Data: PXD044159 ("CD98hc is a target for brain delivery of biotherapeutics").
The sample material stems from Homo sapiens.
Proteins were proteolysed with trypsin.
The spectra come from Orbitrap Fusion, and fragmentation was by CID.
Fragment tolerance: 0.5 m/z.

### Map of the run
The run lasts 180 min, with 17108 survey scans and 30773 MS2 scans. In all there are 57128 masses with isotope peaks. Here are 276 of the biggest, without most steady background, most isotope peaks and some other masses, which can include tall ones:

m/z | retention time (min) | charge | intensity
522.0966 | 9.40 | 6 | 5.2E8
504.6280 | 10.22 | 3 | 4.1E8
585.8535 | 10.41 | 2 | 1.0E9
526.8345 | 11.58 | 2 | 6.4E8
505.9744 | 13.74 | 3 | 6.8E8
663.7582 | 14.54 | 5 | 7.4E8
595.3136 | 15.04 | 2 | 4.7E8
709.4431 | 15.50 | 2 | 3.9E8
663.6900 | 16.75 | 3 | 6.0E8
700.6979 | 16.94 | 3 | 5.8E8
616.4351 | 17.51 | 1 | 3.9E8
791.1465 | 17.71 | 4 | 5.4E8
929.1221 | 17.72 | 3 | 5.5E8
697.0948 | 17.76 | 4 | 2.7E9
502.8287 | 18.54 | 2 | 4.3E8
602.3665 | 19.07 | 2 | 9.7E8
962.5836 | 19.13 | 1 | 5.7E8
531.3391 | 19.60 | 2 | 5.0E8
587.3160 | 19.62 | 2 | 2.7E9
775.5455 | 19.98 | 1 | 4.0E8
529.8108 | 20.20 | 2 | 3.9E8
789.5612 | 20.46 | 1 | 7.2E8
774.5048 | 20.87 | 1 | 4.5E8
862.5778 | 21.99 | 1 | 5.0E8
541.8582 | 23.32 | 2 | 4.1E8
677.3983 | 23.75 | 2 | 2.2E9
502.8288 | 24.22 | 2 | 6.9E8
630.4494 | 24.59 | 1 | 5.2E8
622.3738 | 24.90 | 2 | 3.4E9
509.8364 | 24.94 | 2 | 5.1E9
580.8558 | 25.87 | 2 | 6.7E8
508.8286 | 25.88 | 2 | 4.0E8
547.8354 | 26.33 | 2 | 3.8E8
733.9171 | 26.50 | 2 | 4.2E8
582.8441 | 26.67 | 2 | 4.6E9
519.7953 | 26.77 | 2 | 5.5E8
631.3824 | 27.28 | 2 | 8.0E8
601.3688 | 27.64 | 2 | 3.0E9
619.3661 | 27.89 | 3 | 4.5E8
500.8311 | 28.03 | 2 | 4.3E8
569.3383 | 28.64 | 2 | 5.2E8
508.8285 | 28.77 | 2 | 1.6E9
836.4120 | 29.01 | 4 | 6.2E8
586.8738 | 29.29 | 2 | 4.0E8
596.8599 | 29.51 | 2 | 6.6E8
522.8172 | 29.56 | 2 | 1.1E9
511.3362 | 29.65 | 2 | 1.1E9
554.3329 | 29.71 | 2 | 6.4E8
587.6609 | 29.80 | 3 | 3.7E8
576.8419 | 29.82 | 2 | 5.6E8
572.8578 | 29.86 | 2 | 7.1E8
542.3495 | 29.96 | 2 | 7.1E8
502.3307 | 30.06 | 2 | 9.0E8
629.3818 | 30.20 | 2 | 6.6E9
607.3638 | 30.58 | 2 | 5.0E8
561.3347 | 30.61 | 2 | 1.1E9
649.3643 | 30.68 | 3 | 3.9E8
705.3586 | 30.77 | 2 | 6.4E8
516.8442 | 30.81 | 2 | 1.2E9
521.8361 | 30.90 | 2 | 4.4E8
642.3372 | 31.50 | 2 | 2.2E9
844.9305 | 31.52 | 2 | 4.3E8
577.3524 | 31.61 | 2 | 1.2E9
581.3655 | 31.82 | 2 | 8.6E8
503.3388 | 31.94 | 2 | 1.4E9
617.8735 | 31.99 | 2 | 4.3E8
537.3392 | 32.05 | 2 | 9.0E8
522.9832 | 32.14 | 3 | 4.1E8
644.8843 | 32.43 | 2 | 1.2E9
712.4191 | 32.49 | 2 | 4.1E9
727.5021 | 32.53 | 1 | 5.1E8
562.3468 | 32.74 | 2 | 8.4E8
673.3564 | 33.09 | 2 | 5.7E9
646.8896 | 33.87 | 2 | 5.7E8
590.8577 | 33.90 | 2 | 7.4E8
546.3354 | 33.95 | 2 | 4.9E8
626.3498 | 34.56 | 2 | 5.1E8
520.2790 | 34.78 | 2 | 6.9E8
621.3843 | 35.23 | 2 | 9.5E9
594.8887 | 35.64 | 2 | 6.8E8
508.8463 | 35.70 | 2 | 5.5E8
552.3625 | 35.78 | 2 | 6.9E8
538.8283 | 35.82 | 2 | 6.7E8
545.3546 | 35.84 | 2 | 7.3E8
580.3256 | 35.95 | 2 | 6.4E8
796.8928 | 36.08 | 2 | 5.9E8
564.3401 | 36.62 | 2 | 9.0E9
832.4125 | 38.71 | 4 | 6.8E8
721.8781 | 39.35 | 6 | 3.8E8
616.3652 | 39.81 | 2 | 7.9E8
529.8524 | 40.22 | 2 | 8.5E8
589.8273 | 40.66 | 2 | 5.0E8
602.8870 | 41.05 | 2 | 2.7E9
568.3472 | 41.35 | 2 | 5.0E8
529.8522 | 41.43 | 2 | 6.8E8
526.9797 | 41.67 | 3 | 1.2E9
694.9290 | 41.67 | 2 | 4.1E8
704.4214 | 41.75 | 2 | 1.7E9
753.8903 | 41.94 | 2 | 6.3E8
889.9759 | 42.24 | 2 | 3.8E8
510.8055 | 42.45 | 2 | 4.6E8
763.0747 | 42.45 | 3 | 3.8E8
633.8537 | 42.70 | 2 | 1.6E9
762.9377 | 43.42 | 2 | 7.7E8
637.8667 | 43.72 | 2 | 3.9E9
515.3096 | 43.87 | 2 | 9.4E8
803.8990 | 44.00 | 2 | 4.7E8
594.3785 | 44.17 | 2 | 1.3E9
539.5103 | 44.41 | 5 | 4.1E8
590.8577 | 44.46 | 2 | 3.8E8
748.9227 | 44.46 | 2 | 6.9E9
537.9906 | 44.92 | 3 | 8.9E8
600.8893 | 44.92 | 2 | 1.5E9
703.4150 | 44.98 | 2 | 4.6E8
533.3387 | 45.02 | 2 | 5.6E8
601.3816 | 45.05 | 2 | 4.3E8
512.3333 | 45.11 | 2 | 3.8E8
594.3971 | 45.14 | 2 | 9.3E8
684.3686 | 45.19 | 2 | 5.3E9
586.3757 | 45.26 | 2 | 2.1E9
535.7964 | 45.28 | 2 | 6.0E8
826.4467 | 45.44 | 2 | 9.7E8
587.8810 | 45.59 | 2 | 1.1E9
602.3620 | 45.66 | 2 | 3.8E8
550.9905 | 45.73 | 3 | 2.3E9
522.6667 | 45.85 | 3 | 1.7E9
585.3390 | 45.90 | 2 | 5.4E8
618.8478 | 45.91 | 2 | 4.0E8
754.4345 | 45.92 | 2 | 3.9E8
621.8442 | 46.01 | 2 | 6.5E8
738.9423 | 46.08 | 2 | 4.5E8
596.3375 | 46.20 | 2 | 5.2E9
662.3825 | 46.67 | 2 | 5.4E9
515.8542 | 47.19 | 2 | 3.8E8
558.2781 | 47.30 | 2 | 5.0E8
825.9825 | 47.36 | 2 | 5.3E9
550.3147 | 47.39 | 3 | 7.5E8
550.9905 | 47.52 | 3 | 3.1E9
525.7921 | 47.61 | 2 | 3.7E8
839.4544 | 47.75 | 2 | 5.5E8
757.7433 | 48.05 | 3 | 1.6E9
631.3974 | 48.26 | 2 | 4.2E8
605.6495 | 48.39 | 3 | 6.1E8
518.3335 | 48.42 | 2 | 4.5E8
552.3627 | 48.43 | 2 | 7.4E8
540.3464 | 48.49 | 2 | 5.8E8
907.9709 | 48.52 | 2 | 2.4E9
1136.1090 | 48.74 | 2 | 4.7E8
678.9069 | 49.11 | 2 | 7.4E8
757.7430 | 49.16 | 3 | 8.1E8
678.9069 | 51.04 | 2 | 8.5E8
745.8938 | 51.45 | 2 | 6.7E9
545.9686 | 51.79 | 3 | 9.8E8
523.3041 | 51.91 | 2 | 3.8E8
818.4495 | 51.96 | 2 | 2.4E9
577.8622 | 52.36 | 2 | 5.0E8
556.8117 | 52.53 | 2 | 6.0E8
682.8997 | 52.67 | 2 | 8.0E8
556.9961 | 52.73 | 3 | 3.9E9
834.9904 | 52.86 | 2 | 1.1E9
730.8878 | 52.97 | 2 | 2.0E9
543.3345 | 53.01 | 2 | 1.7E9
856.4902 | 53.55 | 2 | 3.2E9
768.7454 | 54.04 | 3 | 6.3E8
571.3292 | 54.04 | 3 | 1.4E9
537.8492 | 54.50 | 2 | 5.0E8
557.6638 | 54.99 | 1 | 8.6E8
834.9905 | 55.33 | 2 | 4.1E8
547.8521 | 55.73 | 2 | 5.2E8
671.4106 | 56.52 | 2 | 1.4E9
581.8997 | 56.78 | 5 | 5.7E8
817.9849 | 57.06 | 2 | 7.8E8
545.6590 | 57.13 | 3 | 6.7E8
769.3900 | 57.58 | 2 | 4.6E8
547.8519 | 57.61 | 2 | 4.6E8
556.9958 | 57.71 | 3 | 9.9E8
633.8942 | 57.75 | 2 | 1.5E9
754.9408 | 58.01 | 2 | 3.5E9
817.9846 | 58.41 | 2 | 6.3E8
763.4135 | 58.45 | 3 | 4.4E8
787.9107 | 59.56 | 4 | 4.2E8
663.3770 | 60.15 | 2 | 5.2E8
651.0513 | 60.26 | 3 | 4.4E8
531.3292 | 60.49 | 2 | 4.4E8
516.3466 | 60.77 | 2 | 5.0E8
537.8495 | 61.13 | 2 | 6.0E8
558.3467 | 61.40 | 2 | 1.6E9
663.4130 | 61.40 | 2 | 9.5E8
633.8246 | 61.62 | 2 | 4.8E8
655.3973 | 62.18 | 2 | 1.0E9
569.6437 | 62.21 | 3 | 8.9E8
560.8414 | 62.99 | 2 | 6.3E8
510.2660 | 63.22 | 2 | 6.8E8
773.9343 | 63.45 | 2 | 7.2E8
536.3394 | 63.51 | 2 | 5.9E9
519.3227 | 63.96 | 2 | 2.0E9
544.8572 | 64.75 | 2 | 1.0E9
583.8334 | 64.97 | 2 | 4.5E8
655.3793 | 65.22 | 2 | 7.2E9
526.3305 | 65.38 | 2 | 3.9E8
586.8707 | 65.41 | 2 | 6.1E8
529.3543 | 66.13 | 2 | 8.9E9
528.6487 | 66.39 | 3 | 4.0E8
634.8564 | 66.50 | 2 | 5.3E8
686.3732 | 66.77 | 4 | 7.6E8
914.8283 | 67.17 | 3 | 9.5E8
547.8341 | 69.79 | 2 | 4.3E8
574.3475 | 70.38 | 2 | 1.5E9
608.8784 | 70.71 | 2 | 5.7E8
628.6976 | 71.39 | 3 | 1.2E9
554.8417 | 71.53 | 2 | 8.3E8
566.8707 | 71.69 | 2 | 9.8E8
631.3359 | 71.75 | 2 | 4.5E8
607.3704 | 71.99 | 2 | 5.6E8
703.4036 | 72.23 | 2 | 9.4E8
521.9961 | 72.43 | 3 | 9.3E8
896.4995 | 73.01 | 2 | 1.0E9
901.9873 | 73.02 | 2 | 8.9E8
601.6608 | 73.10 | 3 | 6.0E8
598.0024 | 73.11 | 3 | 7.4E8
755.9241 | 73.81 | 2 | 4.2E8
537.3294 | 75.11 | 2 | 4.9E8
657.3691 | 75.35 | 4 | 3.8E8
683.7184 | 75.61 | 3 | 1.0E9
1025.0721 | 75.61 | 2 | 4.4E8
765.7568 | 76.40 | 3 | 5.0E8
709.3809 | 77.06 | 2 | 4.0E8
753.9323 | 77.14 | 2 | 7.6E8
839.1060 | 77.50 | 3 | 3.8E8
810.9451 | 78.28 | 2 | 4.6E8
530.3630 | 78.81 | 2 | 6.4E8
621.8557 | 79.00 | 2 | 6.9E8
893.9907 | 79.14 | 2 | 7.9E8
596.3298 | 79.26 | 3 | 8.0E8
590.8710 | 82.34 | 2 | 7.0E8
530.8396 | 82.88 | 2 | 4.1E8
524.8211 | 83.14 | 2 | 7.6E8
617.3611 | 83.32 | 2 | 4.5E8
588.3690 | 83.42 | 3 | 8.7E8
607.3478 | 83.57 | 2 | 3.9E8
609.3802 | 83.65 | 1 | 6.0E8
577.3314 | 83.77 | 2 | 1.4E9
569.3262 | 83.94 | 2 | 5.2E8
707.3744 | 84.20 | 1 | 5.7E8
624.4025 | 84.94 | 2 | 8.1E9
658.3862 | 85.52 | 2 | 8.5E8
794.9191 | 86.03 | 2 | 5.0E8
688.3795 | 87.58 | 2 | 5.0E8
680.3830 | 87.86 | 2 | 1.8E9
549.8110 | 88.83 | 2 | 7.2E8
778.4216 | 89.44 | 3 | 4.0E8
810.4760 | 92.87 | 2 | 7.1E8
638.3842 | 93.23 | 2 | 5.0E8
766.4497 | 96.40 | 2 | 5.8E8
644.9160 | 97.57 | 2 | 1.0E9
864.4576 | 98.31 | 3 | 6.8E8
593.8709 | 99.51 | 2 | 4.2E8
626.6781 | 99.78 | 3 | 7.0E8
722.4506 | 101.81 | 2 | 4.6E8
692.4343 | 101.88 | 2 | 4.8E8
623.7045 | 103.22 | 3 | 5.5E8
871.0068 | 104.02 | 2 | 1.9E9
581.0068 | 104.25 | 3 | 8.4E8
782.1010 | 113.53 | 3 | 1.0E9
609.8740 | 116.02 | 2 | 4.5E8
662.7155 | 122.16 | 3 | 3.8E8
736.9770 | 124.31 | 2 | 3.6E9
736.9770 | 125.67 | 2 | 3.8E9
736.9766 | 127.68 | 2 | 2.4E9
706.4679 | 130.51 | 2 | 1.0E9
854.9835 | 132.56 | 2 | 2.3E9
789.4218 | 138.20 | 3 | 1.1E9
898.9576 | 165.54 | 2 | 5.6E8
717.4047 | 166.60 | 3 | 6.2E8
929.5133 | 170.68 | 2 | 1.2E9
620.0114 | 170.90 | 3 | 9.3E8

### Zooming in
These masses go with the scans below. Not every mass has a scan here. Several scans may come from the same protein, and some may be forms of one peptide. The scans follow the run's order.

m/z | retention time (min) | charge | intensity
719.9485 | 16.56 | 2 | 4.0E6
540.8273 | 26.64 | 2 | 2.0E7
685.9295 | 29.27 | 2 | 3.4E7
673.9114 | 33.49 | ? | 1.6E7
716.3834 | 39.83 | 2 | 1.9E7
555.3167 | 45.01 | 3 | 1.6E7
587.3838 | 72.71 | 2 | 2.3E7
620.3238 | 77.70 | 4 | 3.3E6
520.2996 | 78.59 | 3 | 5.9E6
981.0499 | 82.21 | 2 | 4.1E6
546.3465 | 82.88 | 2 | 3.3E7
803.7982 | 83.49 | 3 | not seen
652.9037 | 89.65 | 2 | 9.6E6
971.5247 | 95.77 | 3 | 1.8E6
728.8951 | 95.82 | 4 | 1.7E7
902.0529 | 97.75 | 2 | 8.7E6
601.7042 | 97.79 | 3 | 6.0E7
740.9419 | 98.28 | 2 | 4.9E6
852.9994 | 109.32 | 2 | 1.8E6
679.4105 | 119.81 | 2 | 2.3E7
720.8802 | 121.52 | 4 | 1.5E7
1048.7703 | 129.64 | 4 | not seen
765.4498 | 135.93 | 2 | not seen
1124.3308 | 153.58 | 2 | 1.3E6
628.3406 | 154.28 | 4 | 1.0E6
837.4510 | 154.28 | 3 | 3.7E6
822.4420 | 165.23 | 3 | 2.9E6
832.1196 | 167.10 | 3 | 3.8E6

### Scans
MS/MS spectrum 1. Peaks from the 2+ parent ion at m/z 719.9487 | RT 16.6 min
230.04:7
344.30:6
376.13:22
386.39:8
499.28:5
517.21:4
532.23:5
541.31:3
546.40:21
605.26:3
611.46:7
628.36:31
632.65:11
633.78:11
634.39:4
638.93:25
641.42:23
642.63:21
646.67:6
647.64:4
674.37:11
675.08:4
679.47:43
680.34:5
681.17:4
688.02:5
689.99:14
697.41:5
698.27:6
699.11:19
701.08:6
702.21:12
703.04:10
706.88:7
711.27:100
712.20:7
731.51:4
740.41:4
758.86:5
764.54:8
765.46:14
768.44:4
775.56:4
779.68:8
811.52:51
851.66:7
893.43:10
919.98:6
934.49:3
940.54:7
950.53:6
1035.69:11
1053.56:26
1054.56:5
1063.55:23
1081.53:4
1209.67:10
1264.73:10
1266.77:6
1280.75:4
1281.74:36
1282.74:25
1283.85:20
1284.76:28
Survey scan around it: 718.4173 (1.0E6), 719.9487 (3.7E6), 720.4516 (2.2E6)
Matched peaks:
ion	m/z
precursor-H2O 2+	711.27
y5	811.52
b3	628.36
y7	1053.56
b7	1063.55
y1	376.13
y3	546.40
b4	765.46
y4	674.37
b5	893.43
y6	940.54
b3-NH3	611.46
b6	950.53
b2	499.28
y7 iso1	1054.56
Match: [TMT6plex]-RLEHQGIK[TMT6plex] (firm, 99%)
From: Vacuolar protein sorting-associated protein 26B (VPS26B, Q4G0F5)

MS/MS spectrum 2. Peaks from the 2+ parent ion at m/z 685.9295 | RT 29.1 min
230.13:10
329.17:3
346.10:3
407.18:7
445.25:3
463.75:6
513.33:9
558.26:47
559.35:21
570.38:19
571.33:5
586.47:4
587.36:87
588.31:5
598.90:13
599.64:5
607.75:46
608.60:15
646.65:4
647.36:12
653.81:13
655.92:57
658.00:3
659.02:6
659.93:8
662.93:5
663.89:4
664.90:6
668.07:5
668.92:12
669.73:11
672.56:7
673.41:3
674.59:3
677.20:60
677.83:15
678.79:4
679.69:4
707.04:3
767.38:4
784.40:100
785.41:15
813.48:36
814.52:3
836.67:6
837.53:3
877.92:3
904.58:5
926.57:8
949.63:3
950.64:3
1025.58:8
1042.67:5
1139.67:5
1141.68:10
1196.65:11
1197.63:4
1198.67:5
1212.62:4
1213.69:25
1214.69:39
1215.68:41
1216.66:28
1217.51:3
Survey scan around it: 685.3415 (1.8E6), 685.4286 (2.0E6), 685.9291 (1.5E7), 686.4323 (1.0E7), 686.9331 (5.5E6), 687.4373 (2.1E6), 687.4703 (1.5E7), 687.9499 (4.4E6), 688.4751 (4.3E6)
Matched peaks:
ion	m/z
y7	784.40
b1	587.36
precursor-H2O 2+	677.20
y5	558.26
b3	813.48
b6 2+	570.38
precursor-NH3 2+	677.83
b7 2+	598.90
b7	1196.65
b5 2+	513.33
b5	1025.58
b4	926.57
b6	1139.67
b1 iso1	588.31
b7 iso1	1197.63
y7-NH3	767.38
b3 iso1	814.52
y3	346.10
y4	445.25
y3-NH3	329.17
Match: [TMT6plex]-K[TMT6plex]PELVNGR (firm, 99%)
From: C4b-binding protein alpha chain (C4BPA, P04003)

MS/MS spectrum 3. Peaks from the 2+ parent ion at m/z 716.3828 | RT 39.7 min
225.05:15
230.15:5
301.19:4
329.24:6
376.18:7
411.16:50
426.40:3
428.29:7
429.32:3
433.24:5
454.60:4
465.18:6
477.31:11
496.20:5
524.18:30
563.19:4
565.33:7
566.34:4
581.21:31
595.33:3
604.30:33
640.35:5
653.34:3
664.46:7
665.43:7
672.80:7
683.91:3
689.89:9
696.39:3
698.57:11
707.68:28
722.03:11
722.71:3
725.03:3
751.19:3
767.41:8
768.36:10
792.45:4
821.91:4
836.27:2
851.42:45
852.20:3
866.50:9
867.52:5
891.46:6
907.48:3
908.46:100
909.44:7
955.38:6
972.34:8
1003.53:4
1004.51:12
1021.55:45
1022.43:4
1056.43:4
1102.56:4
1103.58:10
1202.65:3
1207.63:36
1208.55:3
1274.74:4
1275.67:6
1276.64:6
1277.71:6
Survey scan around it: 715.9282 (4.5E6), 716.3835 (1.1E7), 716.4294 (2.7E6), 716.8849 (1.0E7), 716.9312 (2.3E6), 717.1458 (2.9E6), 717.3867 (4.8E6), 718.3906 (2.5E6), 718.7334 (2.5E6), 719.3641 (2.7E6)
Matched peaks:
ion	m/z
y6	908.46
b3	411.16
y5	851.42
y7	1021.55
y8	1207.63
y8 2+	604.30
b5	581.21
b4	524.18
precursor-H2O 2+	707.68
b2	225.05
y7-NH3	1004.51
y2	477.31
y1	376.18
y6 iso1	909.44
y9 2+	672.80
b8	955.38
y6-NH3	891.46
y3	640.35
a4	496.20
b5-H2O	563.19
b9	1056.43
y7-H2O	1003.53
b7	792.45
y7 iso1	1022.43
y8 iso1	1208.55
y5 2+	426.40
Match: SHWLGPNYTK[TMT6plex] (firm, 99%)
From: AMP deaminase 2 (AMPD2, Q01433)

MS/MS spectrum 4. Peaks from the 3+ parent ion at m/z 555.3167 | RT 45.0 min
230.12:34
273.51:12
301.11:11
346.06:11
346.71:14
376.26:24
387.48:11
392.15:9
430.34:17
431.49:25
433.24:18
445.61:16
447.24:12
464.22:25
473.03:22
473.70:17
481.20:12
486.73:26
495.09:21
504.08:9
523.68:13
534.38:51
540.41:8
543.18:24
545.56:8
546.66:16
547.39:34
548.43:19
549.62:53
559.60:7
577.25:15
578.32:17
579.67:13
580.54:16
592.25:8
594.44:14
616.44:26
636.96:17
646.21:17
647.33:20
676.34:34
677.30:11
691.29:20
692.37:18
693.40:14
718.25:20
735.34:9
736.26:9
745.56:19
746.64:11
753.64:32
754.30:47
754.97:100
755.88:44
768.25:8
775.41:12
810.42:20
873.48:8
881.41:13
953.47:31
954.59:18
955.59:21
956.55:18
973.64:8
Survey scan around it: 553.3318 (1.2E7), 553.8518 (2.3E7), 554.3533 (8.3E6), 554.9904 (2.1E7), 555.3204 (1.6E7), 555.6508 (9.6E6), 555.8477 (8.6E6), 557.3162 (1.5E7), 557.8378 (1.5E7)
Matched peaks:
ion	m/z
precursor-H2O 3+	549.62
y3	547.39
y4	676.34
b8 2+	616.44
y1	376.26
b6 2+	495.09
y2	433.24
y5	775.41
y4 iso1	677.30
Match: [TMT6plex]-C[Carbamidomethyl]RFPVVENGK[TMT6plex] (firm, 98%)
From: Membrane cofactor protein (CD46, P15529)

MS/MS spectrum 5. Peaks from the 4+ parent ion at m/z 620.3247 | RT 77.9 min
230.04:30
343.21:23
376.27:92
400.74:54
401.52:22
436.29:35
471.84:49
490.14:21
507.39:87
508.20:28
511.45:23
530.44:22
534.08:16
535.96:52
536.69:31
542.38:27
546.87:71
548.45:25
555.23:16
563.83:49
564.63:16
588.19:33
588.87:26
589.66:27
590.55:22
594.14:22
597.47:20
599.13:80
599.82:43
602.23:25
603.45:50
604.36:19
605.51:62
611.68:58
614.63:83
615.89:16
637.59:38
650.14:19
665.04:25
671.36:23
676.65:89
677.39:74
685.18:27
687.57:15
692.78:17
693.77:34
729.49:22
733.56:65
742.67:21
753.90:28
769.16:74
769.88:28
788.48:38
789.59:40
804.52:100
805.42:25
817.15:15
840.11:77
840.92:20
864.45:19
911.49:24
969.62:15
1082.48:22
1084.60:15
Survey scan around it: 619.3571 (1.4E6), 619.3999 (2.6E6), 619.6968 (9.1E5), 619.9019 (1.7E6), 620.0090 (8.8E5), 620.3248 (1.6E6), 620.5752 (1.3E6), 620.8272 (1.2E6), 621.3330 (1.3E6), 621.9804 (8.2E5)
Matched peaks:
ion	m/z
y15 2+	804.52
y12 2+	676.65
y16 2+	840.11
y14 2+	769.16
y10 2+	546.87
y13 2+	733.56
y11 2+ or y17 3+	603.45
b11 2+	563.83
b12 2+	637.59
y7-H2O	788.48
b13 2+	693.77
y15 3+	536.69
y9 2+	511.45
b6	671.36
b14 2+	729.49
precursor-H2O 4+	615.89
Match: [TMT6plex]-AAGAGNEAAALFLATNGAH[Oxidation]VNHR (speculative, 25%) / [TMT6plex]-AAGAGNEAAALFLATNGAHVNH[Oxidation]R (speculative, 15%)
From: Rabankyrin-5 (ANKFY1, Q9P2R3), if the peptide is right

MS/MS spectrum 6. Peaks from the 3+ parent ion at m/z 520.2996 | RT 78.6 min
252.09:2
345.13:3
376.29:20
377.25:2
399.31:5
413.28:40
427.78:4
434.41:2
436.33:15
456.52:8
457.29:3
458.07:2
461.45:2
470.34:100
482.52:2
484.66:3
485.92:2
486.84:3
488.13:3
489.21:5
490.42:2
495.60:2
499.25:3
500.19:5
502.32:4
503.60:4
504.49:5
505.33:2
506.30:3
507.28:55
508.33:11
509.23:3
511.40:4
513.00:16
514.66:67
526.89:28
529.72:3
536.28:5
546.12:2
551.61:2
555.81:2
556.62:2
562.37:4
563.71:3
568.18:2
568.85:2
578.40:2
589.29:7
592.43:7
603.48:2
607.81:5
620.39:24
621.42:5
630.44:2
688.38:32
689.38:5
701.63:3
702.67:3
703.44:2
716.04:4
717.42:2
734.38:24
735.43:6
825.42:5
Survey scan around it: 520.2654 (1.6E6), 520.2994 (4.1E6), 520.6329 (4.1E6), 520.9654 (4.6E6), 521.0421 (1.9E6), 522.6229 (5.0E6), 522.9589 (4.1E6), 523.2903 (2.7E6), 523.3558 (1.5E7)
Matched peaks:
ion	m/z
b6 2+	470.34
precursor-H2O 3+	514.66
y2	507.28
b5 2+	413.28
b4	688.38
b7 2+	526.89
y4	734.38
y3	620.39
y1	376.29
y5 2+	436.33
y2 iso1	508.33
b3	589.29
y4 iso1	735.43
b5	825.42
y3 iso1	621.42
b4 iso1	689.38
y8 2+	607.81
b1	345.13
y1 iso1	377.25
Match: [TMT6plex]-DLMVHNIMK[TMT6plex] (firm, 99%)
From: Nucleolar protein 9 (NOP9, Q86U38)

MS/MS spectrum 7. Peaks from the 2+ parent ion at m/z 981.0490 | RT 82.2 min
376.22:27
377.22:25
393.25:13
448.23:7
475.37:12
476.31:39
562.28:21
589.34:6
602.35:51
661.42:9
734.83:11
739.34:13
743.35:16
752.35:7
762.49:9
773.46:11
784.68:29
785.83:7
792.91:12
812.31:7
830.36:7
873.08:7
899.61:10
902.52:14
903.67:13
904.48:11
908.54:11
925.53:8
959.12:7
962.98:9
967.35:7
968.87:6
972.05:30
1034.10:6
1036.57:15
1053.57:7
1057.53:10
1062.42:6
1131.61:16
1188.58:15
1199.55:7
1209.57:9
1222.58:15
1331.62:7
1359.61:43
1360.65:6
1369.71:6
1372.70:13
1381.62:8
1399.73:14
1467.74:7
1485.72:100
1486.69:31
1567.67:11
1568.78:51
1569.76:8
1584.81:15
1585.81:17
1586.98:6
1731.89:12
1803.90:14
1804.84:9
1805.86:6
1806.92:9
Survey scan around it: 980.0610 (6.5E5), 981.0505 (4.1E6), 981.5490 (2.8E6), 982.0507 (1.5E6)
Matched peaks:
ion	m/z
y12	1485.72
b2	476.31
precursor-H2O 2+	972.05
y1	376.22
b1	377.22
y3	562.28
b13	1585.81
y12 2+	743.35
y9	1188.58
y13	1584.81
b11	1399.73
y13 2+	792.91
y2	475.37
b13-H2O	1567.67
b5	773.46
b6	904.48
y8	1057.53
y6	899.61
y4	661.42
y5	762.49
b11-H2O	1381.62
a2	448.23
y12-H2O	1467.74
b9	1199.55
b8	1062.42
b13 iso1	1586.98
Match: [TMT6plex]-FVPAEMGTHTVSVK[TMT6plex] (firm, 99%)
From: Filamin-A (FLNA, P21333)

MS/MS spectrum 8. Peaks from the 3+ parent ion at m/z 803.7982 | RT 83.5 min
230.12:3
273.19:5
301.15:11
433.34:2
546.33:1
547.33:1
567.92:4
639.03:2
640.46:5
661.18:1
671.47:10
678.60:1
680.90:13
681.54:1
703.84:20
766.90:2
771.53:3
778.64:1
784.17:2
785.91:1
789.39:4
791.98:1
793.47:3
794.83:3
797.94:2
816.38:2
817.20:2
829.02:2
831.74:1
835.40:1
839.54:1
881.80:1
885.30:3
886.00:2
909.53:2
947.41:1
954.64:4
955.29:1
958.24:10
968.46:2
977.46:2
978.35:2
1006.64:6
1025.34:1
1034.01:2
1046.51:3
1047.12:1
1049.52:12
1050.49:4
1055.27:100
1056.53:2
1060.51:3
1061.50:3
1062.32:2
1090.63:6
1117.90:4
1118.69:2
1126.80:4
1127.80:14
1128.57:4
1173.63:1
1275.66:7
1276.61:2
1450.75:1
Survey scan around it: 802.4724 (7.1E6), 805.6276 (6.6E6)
Matched peaks:
ion	m/z
y20 2+	1055.27
y20 3+	703.84
b11 2+	680.90
y10	1049.52
b1	301.15
y18 2+	958.24
y19 3+	671.47
y12	1275.66
y19 2+	1006.64
y6	640.46
a1	273.19
b9 2+	567.92
y10 iso1	1050.49
b13 2+	793.47
b17 2+	977.46
y17 2+	909.53
y12 iso1	1276.61
Match: [TMT6plex]-APPPSVVTRPEPQALPSPAIR (firm, 99%)
From: Probable ATP-dependent RNA helicase DDX17 (DDX17, Q92841)

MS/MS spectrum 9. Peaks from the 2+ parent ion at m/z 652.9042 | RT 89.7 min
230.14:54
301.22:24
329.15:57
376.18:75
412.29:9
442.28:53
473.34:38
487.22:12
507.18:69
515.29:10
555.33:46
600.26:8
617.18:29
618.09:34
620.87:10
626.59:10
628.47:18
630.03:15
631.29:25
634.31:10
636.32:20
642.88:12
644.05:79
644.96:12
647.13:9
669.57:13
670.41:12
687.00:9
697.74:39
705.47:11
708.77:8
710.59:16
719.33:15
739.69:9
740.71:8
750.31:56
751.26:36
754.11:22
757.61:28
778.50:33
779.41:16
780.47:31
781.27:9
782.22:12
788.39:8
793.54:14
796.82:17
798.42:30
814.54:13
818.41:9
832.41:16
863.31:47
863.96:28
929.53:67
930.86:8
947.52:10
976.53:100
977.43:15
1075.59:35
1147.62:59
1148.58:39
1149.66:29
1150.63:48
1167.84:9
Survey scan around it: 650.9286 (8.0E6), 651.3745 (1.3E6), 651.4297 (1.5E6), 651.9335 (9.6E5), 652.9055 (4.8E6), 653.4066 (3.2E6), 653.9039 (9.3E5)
Matched peaks:
ion	m/z
y6	976.53
precursor-H2O 2+	644.05
y1	376.18
y2	507.18
b6	929.53
b1	329.15
y4	750.31
b2	442.28
y5	863.31
b3	555.33
b5	798.42
a1	301.22
y3	636.32
y6 iso1	977.43
Match: [TMT6plex]-VLLNEMK[TMT6plex] (firm, 99%)
From: AMP deaminase 2 (AMPD2, Q01433)

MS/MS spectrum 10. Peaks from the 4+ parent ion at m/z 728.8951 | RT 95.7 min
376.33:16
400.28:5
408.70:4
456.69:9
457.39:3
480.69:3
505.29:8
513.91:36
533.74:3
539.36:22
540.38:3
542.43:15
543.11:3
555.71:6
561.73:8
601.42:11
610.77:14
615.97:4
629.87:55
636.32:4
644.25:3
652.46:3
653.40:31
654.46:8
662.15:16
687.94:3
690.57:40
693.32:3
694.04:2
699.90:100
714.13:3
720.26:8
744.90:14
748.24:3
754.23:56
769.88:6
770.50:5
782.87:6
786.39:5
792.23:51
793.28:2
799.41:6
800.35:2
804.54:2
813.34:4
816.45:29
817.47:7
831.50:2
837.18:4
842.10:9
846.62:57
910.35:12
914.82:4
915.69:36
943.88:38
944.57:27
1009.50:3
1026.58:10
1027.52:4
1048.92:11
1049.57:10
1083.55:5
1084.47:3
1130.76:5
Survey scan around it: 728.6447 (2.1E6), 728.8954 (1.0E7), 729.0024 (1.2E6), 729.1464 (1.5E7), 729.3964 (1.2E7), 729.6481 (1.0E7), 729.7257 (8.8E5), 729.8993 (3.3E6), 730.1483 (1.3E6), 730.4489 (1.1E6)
Matched peaks:
ion	m/z
b16 3+	699.90
b19 3+	846.62
b17 3+	754.23
b14 3+	629.87
b18 3+	792.23
b14 2+	943.88
b13 2+	915.69
b10 3+ or y6 2+	513.91
y3	653.40
y4	816.45
y2	539.36
y1	376.33
b15 3+	662.15
y7 2+	542.43
b13 3+	610.77
y6	1026.58
b12 2+	842.10
b9 2+	720.26
y3 iso1	654.46
y4 iso1	817.47
y7	1083.55
b17 2+	1130.76
y3-NH3	636.32
y6 iso1	1027.52
y4 2+	408.70
y2 iso1	540.38
y10 2+	687.94
y7 iso1	1084.47
Match: [TMT6plex]-K[TMT6plex]PDVSHGEMVSGFGPIYNYK[TMT6plex] (firm, 99%)
From: C4b-binding protein alpha chain (C4BPA, P04003)

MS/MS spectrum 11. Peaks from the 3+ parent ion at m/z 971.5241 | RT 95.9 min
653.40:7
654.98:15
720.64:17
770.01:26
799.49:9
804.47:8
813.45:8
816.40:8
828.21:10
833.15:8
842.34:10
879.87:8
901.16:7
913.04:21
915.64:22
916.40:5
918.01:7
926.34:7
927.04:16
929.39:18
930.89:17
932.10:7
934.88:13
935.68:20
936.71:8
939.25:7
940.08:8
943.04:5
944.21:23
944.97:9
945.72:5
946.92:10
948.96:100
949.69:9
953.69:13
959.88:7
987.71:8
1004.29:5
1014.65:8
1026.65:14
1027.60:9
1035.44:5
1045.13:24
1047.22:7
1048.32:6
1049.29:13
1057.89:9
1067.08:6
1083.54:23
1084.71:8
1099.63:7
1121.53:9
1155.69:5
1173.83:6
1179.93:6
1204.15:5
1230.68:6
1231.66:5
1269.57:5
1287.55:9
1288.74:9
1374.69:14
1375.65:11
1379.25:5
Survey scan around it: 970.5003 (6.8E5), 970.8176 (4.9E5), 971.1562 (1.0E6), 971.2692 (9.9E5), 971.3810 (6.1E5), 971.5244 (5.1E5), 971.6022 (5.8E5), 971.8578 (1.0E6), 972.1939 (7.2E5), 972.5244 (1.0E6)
The same neutral mass as scan 10, at another charge and at about the same time. Recurring here: that scan's b9 2+, b12 2+, b13 2+, b14 2+, y3, y4, y6 and y7.
Matched peaks:
ion	m/z
b10 2+	770.01
y7	1083.54
b14 2+	944.21
b13 2+	915.64
y5	929.39
b9 2+	720.64
b8 2+	654.98
y10	1374.69
y6	1026.65
b16 2+	1049.29
y10 iso1	1375.65
b12 2+	842.34
y9	1287.55
y6 iso1	1027.60
b17-H2O 2+	1121.53
y17 2+	1057.89
b3	799.49
y9 iso1	1288.74
b11-H2O 2+	804.47
y4	816.40
b11 2+	813.45
y7 iso1	1084.71
y3	653.40
y8	1230.68
y8 iso1	1231.66
Match: [TMT6plex]-K[TMT6plex]PDVSHGEMVSGFGPIYNYK[TMT6plex] (firm, 99%)
From: C4b-binding protein alpha chain (C4BPA, P04003)

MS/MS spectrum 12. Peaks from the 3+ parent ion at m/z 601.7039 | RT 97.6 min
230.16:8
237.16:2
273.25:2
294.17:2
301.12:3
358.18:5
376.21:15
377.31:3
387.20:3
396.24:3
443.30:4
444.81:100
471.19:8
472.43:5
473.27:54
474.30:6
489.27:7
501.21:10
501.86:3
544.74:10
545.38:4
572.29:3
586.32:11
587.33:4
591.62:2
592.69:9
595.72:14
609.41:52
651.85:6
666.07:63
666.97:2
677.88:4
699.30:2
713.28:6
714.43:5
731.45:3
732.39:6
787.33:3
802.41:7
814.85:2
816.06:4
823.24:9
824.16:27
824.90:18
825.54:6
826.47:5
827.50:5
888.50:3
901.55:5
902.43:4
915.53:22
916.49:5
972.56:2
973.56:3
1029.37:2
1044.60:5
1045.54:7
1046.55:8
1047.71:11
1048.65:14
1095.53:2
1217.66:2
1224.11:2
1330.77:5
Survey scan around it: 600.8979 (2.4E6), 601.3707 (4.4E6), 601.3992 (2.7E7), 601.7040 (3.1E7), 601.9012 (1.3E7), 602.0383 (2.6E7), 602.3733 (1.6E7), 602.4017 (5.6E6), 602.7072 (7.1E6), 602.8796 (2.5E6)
Matched peaks:
ion	m/z
b3 2+	444.81
b7 2+	666.07
y2	473.27
b6 2+	609.41
y6	915.53
y1	376.21
precursor-H2O 3+	595.72
y3	586.32
b5 2+	544.74
b4 2+	501.21
y5	802.41
y2 iso1	474.30
y6 iso1	916.49
b7	1330.77
y1 iso1	377.31
b3	888.50
b2 2+	387.20
b6	1217.66
y2 2+	237.16
Match: [TMT6plex]-K[TMT6plex]WDLSELPK[TMT6plex] (firm, 99%)
From: Probable ATP-dependent RNA helicase DDX17 (DDX17, Q92841)

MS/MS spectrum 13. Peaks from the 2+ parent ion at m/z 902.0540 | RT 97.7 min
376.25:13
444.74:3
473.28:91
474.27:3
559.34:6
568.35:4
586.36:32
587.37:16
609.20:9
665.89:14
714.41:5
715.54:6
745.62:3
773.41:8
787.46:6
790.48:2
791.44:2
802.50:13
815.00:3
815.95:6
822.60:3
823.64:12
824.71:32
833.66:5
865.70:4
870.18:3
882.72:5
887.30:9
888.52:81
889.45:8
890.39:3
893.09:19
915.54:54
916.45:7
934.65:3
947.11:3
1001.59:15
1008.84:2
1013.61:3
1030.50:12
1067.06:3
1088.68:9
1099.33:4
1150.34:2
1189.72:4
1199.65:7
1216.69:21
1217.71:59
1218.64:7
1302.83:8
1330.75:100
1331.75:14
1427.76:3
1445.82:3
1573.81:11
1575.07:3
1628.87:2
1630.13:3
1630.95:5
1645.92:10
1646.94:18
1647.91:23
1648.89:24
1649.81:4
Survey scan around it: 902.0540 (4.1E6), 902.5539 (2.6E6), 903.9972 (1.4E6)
Same neutral mass as scan 12, in a different charge state and at about the same time. The peaks in common include scan 12's b6, b7, b7 2+, y1, y2, y3, y5 and y6.
Matched peaks:
ion	m/z
b7	1330.75
y2	473.28
b3	888.52
b6	1217.71
y6	915.54
y3	586.36
y8	1216.69
precursor-H2O 2+	893.09
b1	587.37
b4	1001.59
b7 2+	665.89
b7 iso1	1331.75
y1	376.25
y5	802.50
y7	1030.50
b5	1088.68
y8 2+ or b6 2+	609.20
b2	773.41
b3 iso1	889.45
a7	1302.83
y6 iso1	916.45
b6 iso1	1218.64
y4	715.54
a1	559.34
b8 2+	714.41
a6	1189.72
y3-H2O	568.35
a2	745.62
y7-NH3	1013.61
y2 iso1	474.27
b8	1427.76
Match: [TMT6plex]-K[TMT6plex]WDLSELPK[TMT6plex] (firm, 99%)
From: Probable ATP-dependent RNA helicase DDX17 (DDX17, Q92841)

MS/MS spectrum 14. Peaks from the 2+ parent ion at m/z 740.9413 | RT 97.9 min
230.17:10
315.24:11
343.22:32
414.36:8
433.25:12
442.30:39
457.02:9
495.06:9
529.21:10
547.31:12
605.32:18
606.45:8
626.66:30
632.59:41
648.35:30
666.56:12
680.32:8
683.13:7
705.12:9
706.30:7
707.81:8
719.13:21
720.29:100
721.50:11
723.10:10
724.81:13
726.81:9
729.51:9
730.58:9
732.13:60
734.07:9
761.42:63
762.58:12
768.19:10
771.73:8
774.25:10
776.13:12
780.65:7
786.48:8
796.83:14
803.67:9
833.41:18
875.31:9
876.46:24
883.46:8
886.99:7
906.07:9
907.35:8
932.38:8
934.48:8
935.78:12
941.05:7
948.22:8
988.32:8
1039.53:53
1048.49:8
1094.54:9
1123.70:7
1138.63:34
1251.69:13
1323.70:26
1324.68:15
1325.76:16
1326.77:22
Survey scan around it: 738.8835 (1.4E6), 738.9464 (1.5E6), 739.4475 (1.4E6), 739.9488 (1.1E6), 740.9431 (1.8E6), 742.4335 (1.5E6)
Matched peaks:
ion	m/z
b4	720.29
y5	761.42
precursor-H2O 2+	732.13
y7	1039.53
b2	442.30
y8	1138.63
b1	343.22
y4	648.35
y6	876.46
b5	833.41
b3	605.32
y2	433.25
y3	547.31
y5 iso1	762.58
a1	315.24
y3-H2O	529.21
a2	414.36
b6	934.48
b3 iso1	606.45
b7	1048.49
Match: [TMT6plex]-LVYDITNGK[TMT6plex] (firm, 99%)
From: Ras-related protein Rab-10 (RAB10, P61026)

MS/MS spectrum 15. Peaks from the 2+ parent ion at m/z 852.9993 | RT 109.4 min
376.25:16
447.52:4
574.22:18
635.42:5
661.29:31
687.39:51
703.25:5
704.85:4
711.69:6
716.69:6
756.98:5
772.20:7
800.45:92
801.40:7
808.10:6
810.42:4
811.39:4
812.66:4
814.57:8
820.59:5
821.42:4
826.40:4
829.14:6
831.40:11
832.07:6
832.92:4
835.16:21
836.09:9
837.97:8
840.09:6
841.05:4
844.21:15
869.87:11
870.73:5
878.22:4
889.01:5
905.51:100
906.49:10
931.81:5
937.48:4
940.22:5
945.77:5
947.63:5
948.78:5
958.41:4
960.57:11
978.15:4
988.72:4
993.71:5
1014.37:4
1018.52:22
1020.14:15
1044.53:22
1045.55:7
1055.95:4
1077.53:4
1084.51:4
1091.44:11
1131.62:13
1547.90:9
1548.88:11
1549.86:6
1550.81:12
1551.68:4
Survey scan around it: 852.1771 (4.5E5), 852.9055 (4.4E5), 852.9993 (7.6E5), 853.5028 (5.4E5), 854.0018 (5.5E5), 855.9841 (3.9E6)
Matched peaks:
ion	m/z
y6	905.51
b5	800.45
b4	687.39
y4	661.29
y7	1018.52
b7	1044.53
b3	574.22
y1	376.25
precursor-H2O 2+	844.21
y8	1131.62
y6 iso1	906.49
b5 iso1	801.40
b7 iso1	1045.55
Match: [TMT6plex]-SQEIIPFPSTK[TMT6plex] (firm, 99%)
From: Tyrosyl-DNA phosphodiesterase 2 (TDP2, O95551)

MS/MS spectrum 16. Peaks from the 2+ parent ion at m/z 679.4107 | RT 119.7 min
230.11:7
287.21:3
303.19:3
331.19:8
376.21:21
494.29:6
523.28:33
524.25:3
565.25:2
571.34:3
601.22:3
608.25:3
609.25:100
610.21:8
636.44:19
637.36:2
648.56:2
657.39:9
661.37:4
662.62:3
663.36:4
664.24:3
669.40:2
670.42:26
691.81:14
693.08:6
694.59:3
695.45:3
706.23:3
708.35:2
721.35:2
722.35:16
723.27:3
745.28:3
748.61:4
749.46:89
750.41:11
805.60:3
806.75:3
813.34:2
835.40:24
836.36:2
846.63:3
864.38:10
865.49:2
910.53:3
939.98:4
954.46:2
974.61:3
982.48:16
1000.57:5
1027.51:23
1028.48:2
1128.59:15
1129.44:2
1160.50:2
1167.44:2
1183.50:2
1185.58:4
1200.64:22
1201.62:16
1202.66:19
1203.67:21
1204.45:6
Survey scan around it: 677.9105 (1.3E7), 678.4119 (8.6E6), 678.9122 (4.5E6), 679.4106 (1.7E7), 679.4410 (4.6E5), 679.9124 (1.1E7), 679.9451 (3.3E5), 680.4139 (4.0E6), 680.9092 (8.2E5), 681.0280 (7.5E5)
Matched peaks:
ion	m/z
b3	609.25
y4	749.46
y2	523.28
precursor-H2O 2+	670.42
b5	835.40
y6	1027.51
y1	376.21
y3	636.44
b4	722.35
b6	982.48
y4 iso1	750.41
y5	864.38
b1	331.19
b3 iso1	610.21
b2	494.29
b4 iso1	723.27
y2 iso1	524.25
a1	303.19
a6	954.46
y5 iso1	865.49
b5 iso1	836.36
y6 iso1	1028.48
y3 iso1	637.36
Match: [TMT6plex]-TYDLLFK[TMT6plex] (firm, 99%)
From: Ras-related protein Rab-10 (RAB10, P61026)

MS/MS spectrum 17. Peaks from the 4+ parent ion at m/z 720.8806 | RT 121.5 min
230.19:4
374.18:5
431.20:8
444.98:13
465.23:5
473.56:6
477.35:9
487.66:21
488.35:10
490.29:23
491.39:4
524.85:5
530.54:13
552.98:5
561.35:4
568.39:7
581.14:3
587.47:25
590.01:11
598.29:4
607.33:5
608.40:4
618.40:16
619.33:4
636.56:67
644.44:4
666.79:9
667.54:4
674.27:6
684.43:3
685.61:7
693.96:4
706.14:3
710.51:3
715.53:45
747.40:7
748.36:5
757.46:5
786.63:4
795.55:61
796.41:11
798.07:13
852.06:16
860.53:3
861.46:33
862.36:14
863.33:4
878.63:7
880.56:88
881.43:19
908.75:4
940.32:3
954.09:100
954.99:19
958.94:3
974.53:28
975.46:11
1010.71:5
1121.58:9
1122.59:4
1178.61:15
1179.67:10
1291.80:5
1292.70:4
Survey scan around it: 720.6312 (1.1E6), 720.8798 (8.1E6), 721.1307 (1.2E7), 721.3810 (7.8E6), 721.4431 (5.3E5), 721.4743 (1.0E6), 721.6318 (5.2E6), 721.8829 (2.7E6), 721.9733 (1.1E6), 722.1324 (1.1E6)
Matched peaks: -
Match: no peptide assigned

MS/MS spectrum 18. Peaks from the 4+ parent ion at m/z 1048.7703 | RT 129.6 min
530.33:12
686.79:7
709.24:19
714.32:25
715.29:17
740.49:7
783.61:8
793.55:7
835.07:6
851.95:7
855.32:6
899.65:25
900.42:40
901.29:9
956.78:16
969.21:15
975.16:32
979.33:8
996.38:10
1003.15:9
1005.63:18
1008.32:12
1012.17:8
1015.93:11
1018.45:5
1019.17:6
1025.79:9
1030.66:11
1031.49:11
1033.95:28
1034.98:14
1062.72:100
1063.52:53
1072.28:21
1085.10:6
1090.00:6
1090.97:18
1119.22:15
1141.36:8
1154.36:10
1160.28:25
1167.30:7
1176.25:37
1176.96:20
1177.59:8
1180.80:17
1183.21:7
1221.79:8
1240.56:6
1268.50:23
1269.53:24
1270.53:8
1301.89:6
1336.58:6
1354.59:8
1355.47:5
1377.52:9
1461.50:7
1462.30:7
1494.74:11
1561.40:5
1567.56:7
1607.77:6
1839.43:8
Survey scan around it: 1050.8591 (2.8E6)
Matched peaks:
ion	m/z
y16 2+	1062.72
y13 2+	900.42
y18 2+	1176.25
y23 3+	975.16
b16 2+	1033.95
b4	714.32
b9	1268.50
y14 2+	956.78
y17 2+	1119.22
b2	530.33
b7	979.33
y18-H2O 2+	1167.30
a9	1240.56
Match: [TMT6plex]-WNPSPPAC[Carbamidomethyl]EPNSC[Carbamidomethyl]INLPDIPHASWETYPRPTK[TMT6plex] isolated at M+2 (fair, 75%) / [TMT6plex]-WNPSPPAC[Carbamidomethyl]EPNSC[Carbamidomethyl]IN[Deamidated]LPDIPHASWETYPRPTK[TMT6plex] isolated at M+1 (speculative, 10%) / [TMT6plex]-WNPSPPAC[Carbamidomethyl]EPN[Deamidated]SC[Carbamidomethyl]INLPDIPHASWETYPRPTK[TMT6plex] isolated at M+1 (speculative, 5%)
From: C4b-binding protein alpha chain (C4BPA, P04003)

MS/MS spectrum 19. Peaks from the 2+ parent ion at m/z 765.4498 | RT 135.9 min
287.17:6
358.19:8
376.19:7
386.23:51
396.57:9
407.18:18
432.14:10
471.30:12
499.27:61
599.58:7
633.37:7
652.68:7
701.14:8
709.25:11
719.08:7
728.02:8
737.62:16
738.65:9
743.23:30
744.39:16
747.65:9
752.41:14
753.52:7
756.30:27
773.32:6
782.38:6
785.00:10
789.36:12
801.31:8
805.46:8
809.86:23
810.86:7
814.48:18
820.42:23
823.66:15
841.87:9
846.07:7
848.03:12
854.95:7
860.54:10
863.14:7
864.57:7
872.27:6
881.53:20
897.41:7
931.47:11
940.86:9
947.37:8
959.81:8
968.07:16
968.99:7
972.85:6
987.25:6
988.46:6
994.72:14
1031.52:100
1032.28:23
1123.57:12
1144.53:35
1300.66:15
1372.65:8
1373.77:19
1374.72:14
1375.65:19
Matched peaks:
ion	m/z
y9	1031.52
b3	499.27
b2	386.23
y10	1144.53
precursor-H2O 2+	756.30
b7	881.53
y3	407.18
b8	994.72
b9	1123.57
a3	471.30
a2	358.19
b1	287.17
Match: [TMT6plex]-GVIPLTAIEMTR (firm, 99%)
From: Arf-GAP with Rho-GAP domain, ANK repeat and PH domain-containing protein 3 (ARAP3, Q8WWN8)

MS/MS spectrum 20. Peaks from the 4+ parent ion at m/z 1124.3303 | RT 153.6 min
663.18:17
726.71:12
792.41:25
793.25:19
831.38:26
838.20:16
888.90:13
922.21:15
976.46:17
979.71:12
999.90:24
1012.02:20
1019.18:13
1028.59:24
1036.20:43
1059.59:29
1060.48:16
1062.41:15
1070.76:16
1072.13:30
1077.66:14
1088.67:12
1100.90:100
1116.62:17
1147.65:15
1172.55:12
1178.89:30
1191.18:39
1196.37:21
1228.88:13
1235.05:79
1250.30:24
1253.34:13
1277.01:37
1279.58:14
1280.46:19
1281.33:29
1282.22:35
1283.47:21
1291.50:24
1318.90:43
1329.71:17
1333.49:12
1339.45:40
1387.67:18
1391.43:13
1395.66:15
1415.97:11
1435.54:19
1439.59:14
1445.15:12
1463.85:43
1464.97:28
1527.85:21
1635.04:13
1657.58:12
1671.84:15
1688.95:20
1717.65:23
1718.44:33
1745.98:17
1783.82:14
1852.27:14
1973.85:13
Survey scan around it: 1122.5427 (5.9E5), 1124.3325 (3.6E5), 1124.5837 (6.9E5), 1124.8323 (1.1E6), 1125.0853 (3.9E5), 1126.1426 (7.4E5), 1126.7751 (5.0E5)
Matched peaks:
ion	m/z
b16 2+	1100.90
b24 2+	1463.85
b15 2+	1036.20
y10	1059.59
b6	831.38
y7	792.41
b25 2+	1527.85
y6	663.18
y11	1116.62
y10 iso1	1060.48
y22 2+	1147.65
y13	1439.59
y12	1279.58
y31 2+	1783.82
b9-NH3	1172.55
Match: [TMT6plex]-YGGQPVPNFPSK[TMT6plex]LQVEPAVDTSGVQC[Carbamidomethyl]YGPGIEGQGVFR isolated at M+1 (good, 90%)
From: Filamin-A (FLNA, P21333)

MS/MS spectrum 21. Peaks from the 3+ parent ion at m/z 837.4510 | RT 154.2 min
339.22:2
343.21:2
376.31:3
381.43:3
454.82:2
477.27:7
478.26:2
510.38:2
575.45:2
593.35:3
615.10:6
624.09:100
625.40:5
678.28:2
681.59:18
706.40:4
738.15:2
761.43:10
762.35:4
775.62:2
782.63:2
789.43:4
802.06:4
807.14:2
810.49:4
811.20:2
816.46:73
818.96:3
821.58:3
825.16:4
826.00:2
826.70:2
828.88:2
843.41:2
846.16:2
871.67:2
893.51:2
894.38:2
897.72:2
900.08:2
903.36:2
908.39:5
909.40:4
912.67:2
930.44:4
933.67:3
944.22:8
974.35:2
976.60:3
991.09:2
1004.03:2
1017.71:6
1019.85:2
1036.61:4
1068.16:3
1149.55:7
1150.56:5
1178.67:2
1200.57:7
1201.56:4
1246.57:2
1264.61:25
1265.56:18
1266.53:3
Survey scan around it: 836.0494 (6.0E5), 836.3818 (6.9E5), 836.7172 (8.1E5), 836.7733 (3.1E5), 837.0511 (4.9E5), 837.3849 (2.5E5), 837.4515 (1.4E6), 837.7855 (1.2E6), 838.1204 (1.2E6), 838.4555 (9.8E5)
Matched peaks:
ion	m/z
y8 2+ or b10-H2O 2+	624.09
b10	1264.61
b10 iso1	1265.56
y9 2+ or b11 2+	681.59
y4	761.43
b15 2+	944.22
y2	477.27
b16 2+	1017.71
y5	908.39
y4 iso1	762.35
y6	1036.61
b13 2+	802.06
y11 2+	789.43
y1	376.31
b17 2+	1068.16
y2 iso1	478.26
Match: [TMT6plex]-GLM[Oxidation]VSLSTDDPLQFHFTK[TMT6plex] (firm, 99%)
From: AMP deaminase 2 (AMPD2, Q01433)

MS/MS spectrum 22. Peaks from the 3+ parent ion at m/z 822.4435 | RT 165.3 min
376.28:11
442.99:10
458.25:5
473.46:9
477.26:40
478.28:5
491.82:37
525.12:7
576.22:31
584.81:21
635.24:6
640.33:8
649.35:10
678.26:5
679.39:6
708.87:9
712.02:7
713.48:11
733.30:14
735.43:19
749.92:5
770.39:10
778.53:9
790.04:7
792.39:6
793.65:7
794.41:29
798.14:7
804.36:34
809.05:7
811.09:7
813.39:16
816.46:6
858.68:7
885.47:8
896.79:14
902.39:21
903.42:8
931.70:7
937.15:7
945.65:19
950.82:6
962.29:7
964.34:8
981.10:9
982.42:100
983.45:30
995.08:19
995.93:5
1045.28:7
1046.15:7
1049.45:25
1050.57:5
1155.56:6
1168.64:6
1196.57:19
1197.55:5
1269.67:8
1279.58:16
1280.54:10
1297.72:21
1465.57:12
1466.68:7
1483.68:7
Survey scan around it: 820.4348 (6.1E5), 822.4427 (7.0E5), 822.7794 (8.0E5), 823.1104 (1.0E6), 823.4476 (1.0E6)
Matched peaks:
ion	m/z
y7	982.42
y2	477.26
y7 2+	491.82
y3	576.22
y7 iso1	983.45
b7	1049.45
b9	1297.72
y8 2+	584.81
b6	902.39
b15 2+	995.08
b8	1196.57
b14 2+	945.65
b9-H2O	1279.58
b10-H2O 2+	733.30
y4	713.48
y1	376.28
y5	770.39
b9 2+	649.35
b9-H2O iso1	1280.54
y10 2+	708.87
y6	885.47
y9	1269.67
b6 iso1	903.42
b9-H2O 2+	640.33
b10	1483.68
precursor-H2O 3+	816.46
y9 2+	635.24
y8	1168.64
b7 iso1	1050.57
b2	458.25
b8 iso1	1197.55
y2 iso1	478.28
Match: [TMT6plex]-LDETTLFFTWPDGHVTK[TMT6plex] (firm, 99%)
From: Trimethyllysine dioxygenase, mitochondrial (TMLHE, Q9NVH6)

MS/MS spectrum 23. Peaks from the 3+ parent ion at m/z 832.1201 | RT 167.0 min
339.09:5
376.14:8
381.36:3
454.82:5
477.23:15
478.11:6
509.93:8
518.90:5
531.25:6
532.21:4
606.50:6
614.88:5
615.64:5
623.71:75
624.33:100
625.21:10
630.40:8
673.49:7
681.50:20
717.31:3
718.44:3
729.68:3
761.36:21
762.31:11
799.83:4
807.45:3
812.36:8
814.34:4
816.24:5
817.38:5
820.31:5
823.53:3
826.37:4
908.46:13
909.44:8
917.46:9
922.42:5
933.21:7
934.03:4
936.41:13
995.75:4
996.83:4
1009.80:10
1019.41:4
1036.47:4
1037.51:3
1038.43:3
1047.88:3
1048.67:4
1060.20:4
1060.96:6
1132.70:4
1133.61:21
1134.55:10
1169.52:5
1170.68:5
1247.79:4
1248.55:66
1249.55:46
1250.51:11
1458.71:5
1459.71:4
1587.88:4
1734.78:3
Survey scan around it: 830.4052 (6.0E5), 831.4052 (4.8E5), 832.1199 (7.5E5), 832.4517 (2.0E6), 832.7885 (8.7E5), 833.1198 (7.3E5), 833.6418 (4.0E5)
Relative to scan 21, the neutral mass is about 15.99 Da lighter. Recurring here: that scan's y1, y2, y4, y5 and y6. Moved by the same mass, divided by the ion's charge: that scan's b10 to 1248.55, b15 2+ to 936.41, b16 2+ to 1009.80, b17 2+ to 1060.20.
Matched peaks:
ion	m/z
y3	624.33
y8 2+	623.71
b10	1248.55
b10 iso1	1249.55
y4	761.36
b9	1133.61
y9 2+	681.50
y2	477.23
y5	908.46
b15 2+	936.41
y4 iso1	762.31
b16 2+	1009.80
b9 iso1	1134.55
y3 iso1	625.21
b7	917.46
b6-H2O	812.36
y5 iso1	909.44
b8 2+ or y6-H2O 2+	509.93
y1	376.14
b4	630.40
y14 2+	933.21
y2 iso1	478.11
b3	531.25
y6 2+	518.90
b12	1458.71
y6	1036.47
y6-NH3	1019.41
b17 2+	1060.20
b5	717.31
y6 iso1	1037.51
y4 2+	381.36
y16 2+	1047.88
Match: [TMT6plex]-GLMVSLSTDDPLQFHFTK[TMT6plex] (firm, 99%)
From: AMP deaminase 2 (AMPD2, Q01433)

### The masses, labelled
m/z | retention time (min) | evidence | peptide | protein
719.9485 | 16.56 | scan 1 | [TMT6plex]-RLEHQGIK[TMT6plex] | VPS26B
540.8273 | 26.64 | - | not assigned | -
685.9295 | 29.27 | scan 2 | [TMT6plex]-K[TMT6plex]PELVNGR | C4BPA
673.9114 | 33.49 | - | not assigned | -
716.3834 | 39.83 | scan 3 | SHWLGPNYTK[TMT6plex] | AMPD2
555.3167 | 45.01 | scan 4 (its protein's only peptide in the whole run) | [TMT6plex]-C[Carbamidomethyl]RFPVVENGK[TMT6plex] | CD46 (rests on one peptide)
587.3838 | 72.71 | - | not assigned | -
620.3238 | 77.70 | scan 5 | [TMT6plex]-AAGAGNEAAALFLATNGAH[Oxidation]VNHR (only a guess) | ANKFY1, if the peptide is right
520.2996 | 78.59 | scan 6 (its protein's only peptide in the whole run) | [TMT6plex]-DLMVHNIMK[TMT6plex] | NOP9 (rests on one peptide)
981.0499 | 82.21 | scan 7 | [TMT6plex]-FVPAEMGTHTVSVK[TMT6plex] | FLNA
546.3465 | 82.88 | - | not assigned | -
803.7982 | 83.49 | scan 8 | [TMT6plex]-APPPSVVTRPEPQALPSPAIR | DDX17
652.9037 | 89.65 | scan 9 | [TMT6plex]-VLLNEMK[TMT6plex] | AMPD2
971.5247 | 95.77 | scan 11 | [TMT6plex]-K[TMT6plex]PDVSHGEMVSGFGPIYNYK[TMT6plex] | C4BPA
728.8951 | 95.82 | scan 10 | [TMT6plex]-K[TMT6plex]PDVSHGEMVSGFGPIYNYK[TMT6plex] | C4BPA
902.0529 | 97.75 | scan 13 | [TMT6plex]-K[TMT6plex]WDLSELPK[TMT6plex] | DDX17
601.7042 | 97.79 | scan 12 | [TMT6plex]-K[TMT6plex]WDLSELPK[TMT6plex] | DDX17
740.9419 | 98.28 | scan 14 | [TMT6plex]-LVYDITNGK[TMT6plex] | RAB10
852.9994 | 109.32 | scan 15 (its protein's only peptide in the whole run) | [TMT6plex]-SQEIIPFPSTK[TMT6plex] | TDP2 (rests on one peptide)
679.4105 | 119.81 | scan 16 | [TMT6plex]-TYDLLFK[TMT6plex] | RAB10
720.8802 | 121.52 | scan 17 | not assigned | -
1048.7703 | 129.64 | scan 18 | [TMT6plex]-WNPSPPAC[Carbamidomethyl]EPNSC[Carbamidomethyl]INLPDIPHASWETYPRPTK[TMT6plex] isolated at M+2 (uncertain) | C4BPA
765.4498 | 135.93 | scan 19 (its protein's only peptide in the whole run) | [TMT6plex]-GVIPLTAIEMTR | ARAP3 (rests on one peptide)
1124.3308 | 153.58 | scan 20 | [TMT6plex]-YGGQPVPNFPSK[TMT6plex]LQVEPAVDTSGVQC[Carbamidomethyl]YGPGIEGQGVFR isolated at M+1 | FLNA
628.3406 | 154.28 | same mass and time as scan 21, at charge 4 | [TMT6plex]-GLM[Oxidation]VSLSTDDPLQFHFTK[TMT6plex] | AMPD2
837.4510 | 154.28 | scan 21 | [TMT6plex]-GLM[Oxidation]VSLSTDDPLQFHFTK[TMT6plex] | AMPD2
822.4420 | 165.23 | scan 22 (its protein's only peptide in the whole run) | [TMT6plex]-LDETTLFFTWPDGHVTK[TMT6plex] | TMLHE (rests on one peptide)
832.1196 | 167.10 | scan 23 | [TMT6plex]-GLMVSLSTDDPLQFHFTK[TMT6plex] | AMPD2

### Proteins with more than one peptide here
- Scans 2, 10, 11 and 18: 3 peptides of C4b-binding protein alpha chain (C4BPA, P04003). These scans cover residues 241-260, 287-318 and 486-493 of its 597 residues.
- Scans 3, 9, 21 and 23: 3 peptides of AMP deaminase 2 (AMPD2, Q01433). These scans cover residues 336-342, 702-719 and 759-768 of its 825 residues.
- Scans 7 and 20: 2 peptides of Filamin-A (FLNA, P21333). These scans cover residues 1235-1272 and 2202-2215 of its 2647 residues.
- Scans 8, 12 and 13: 2 peptides of Probable ATP-dependent RNA helicase DDX17 (DDX17, Q92841). These scans cover residues 48-68 and 121-129 of its 729 residues.
- Scans 14 and 16: 2 peptides of Ras-related protein Rab-10 (RAB10, P61026). These scans cover residues 5-11 and 87-95 of its 200 residues.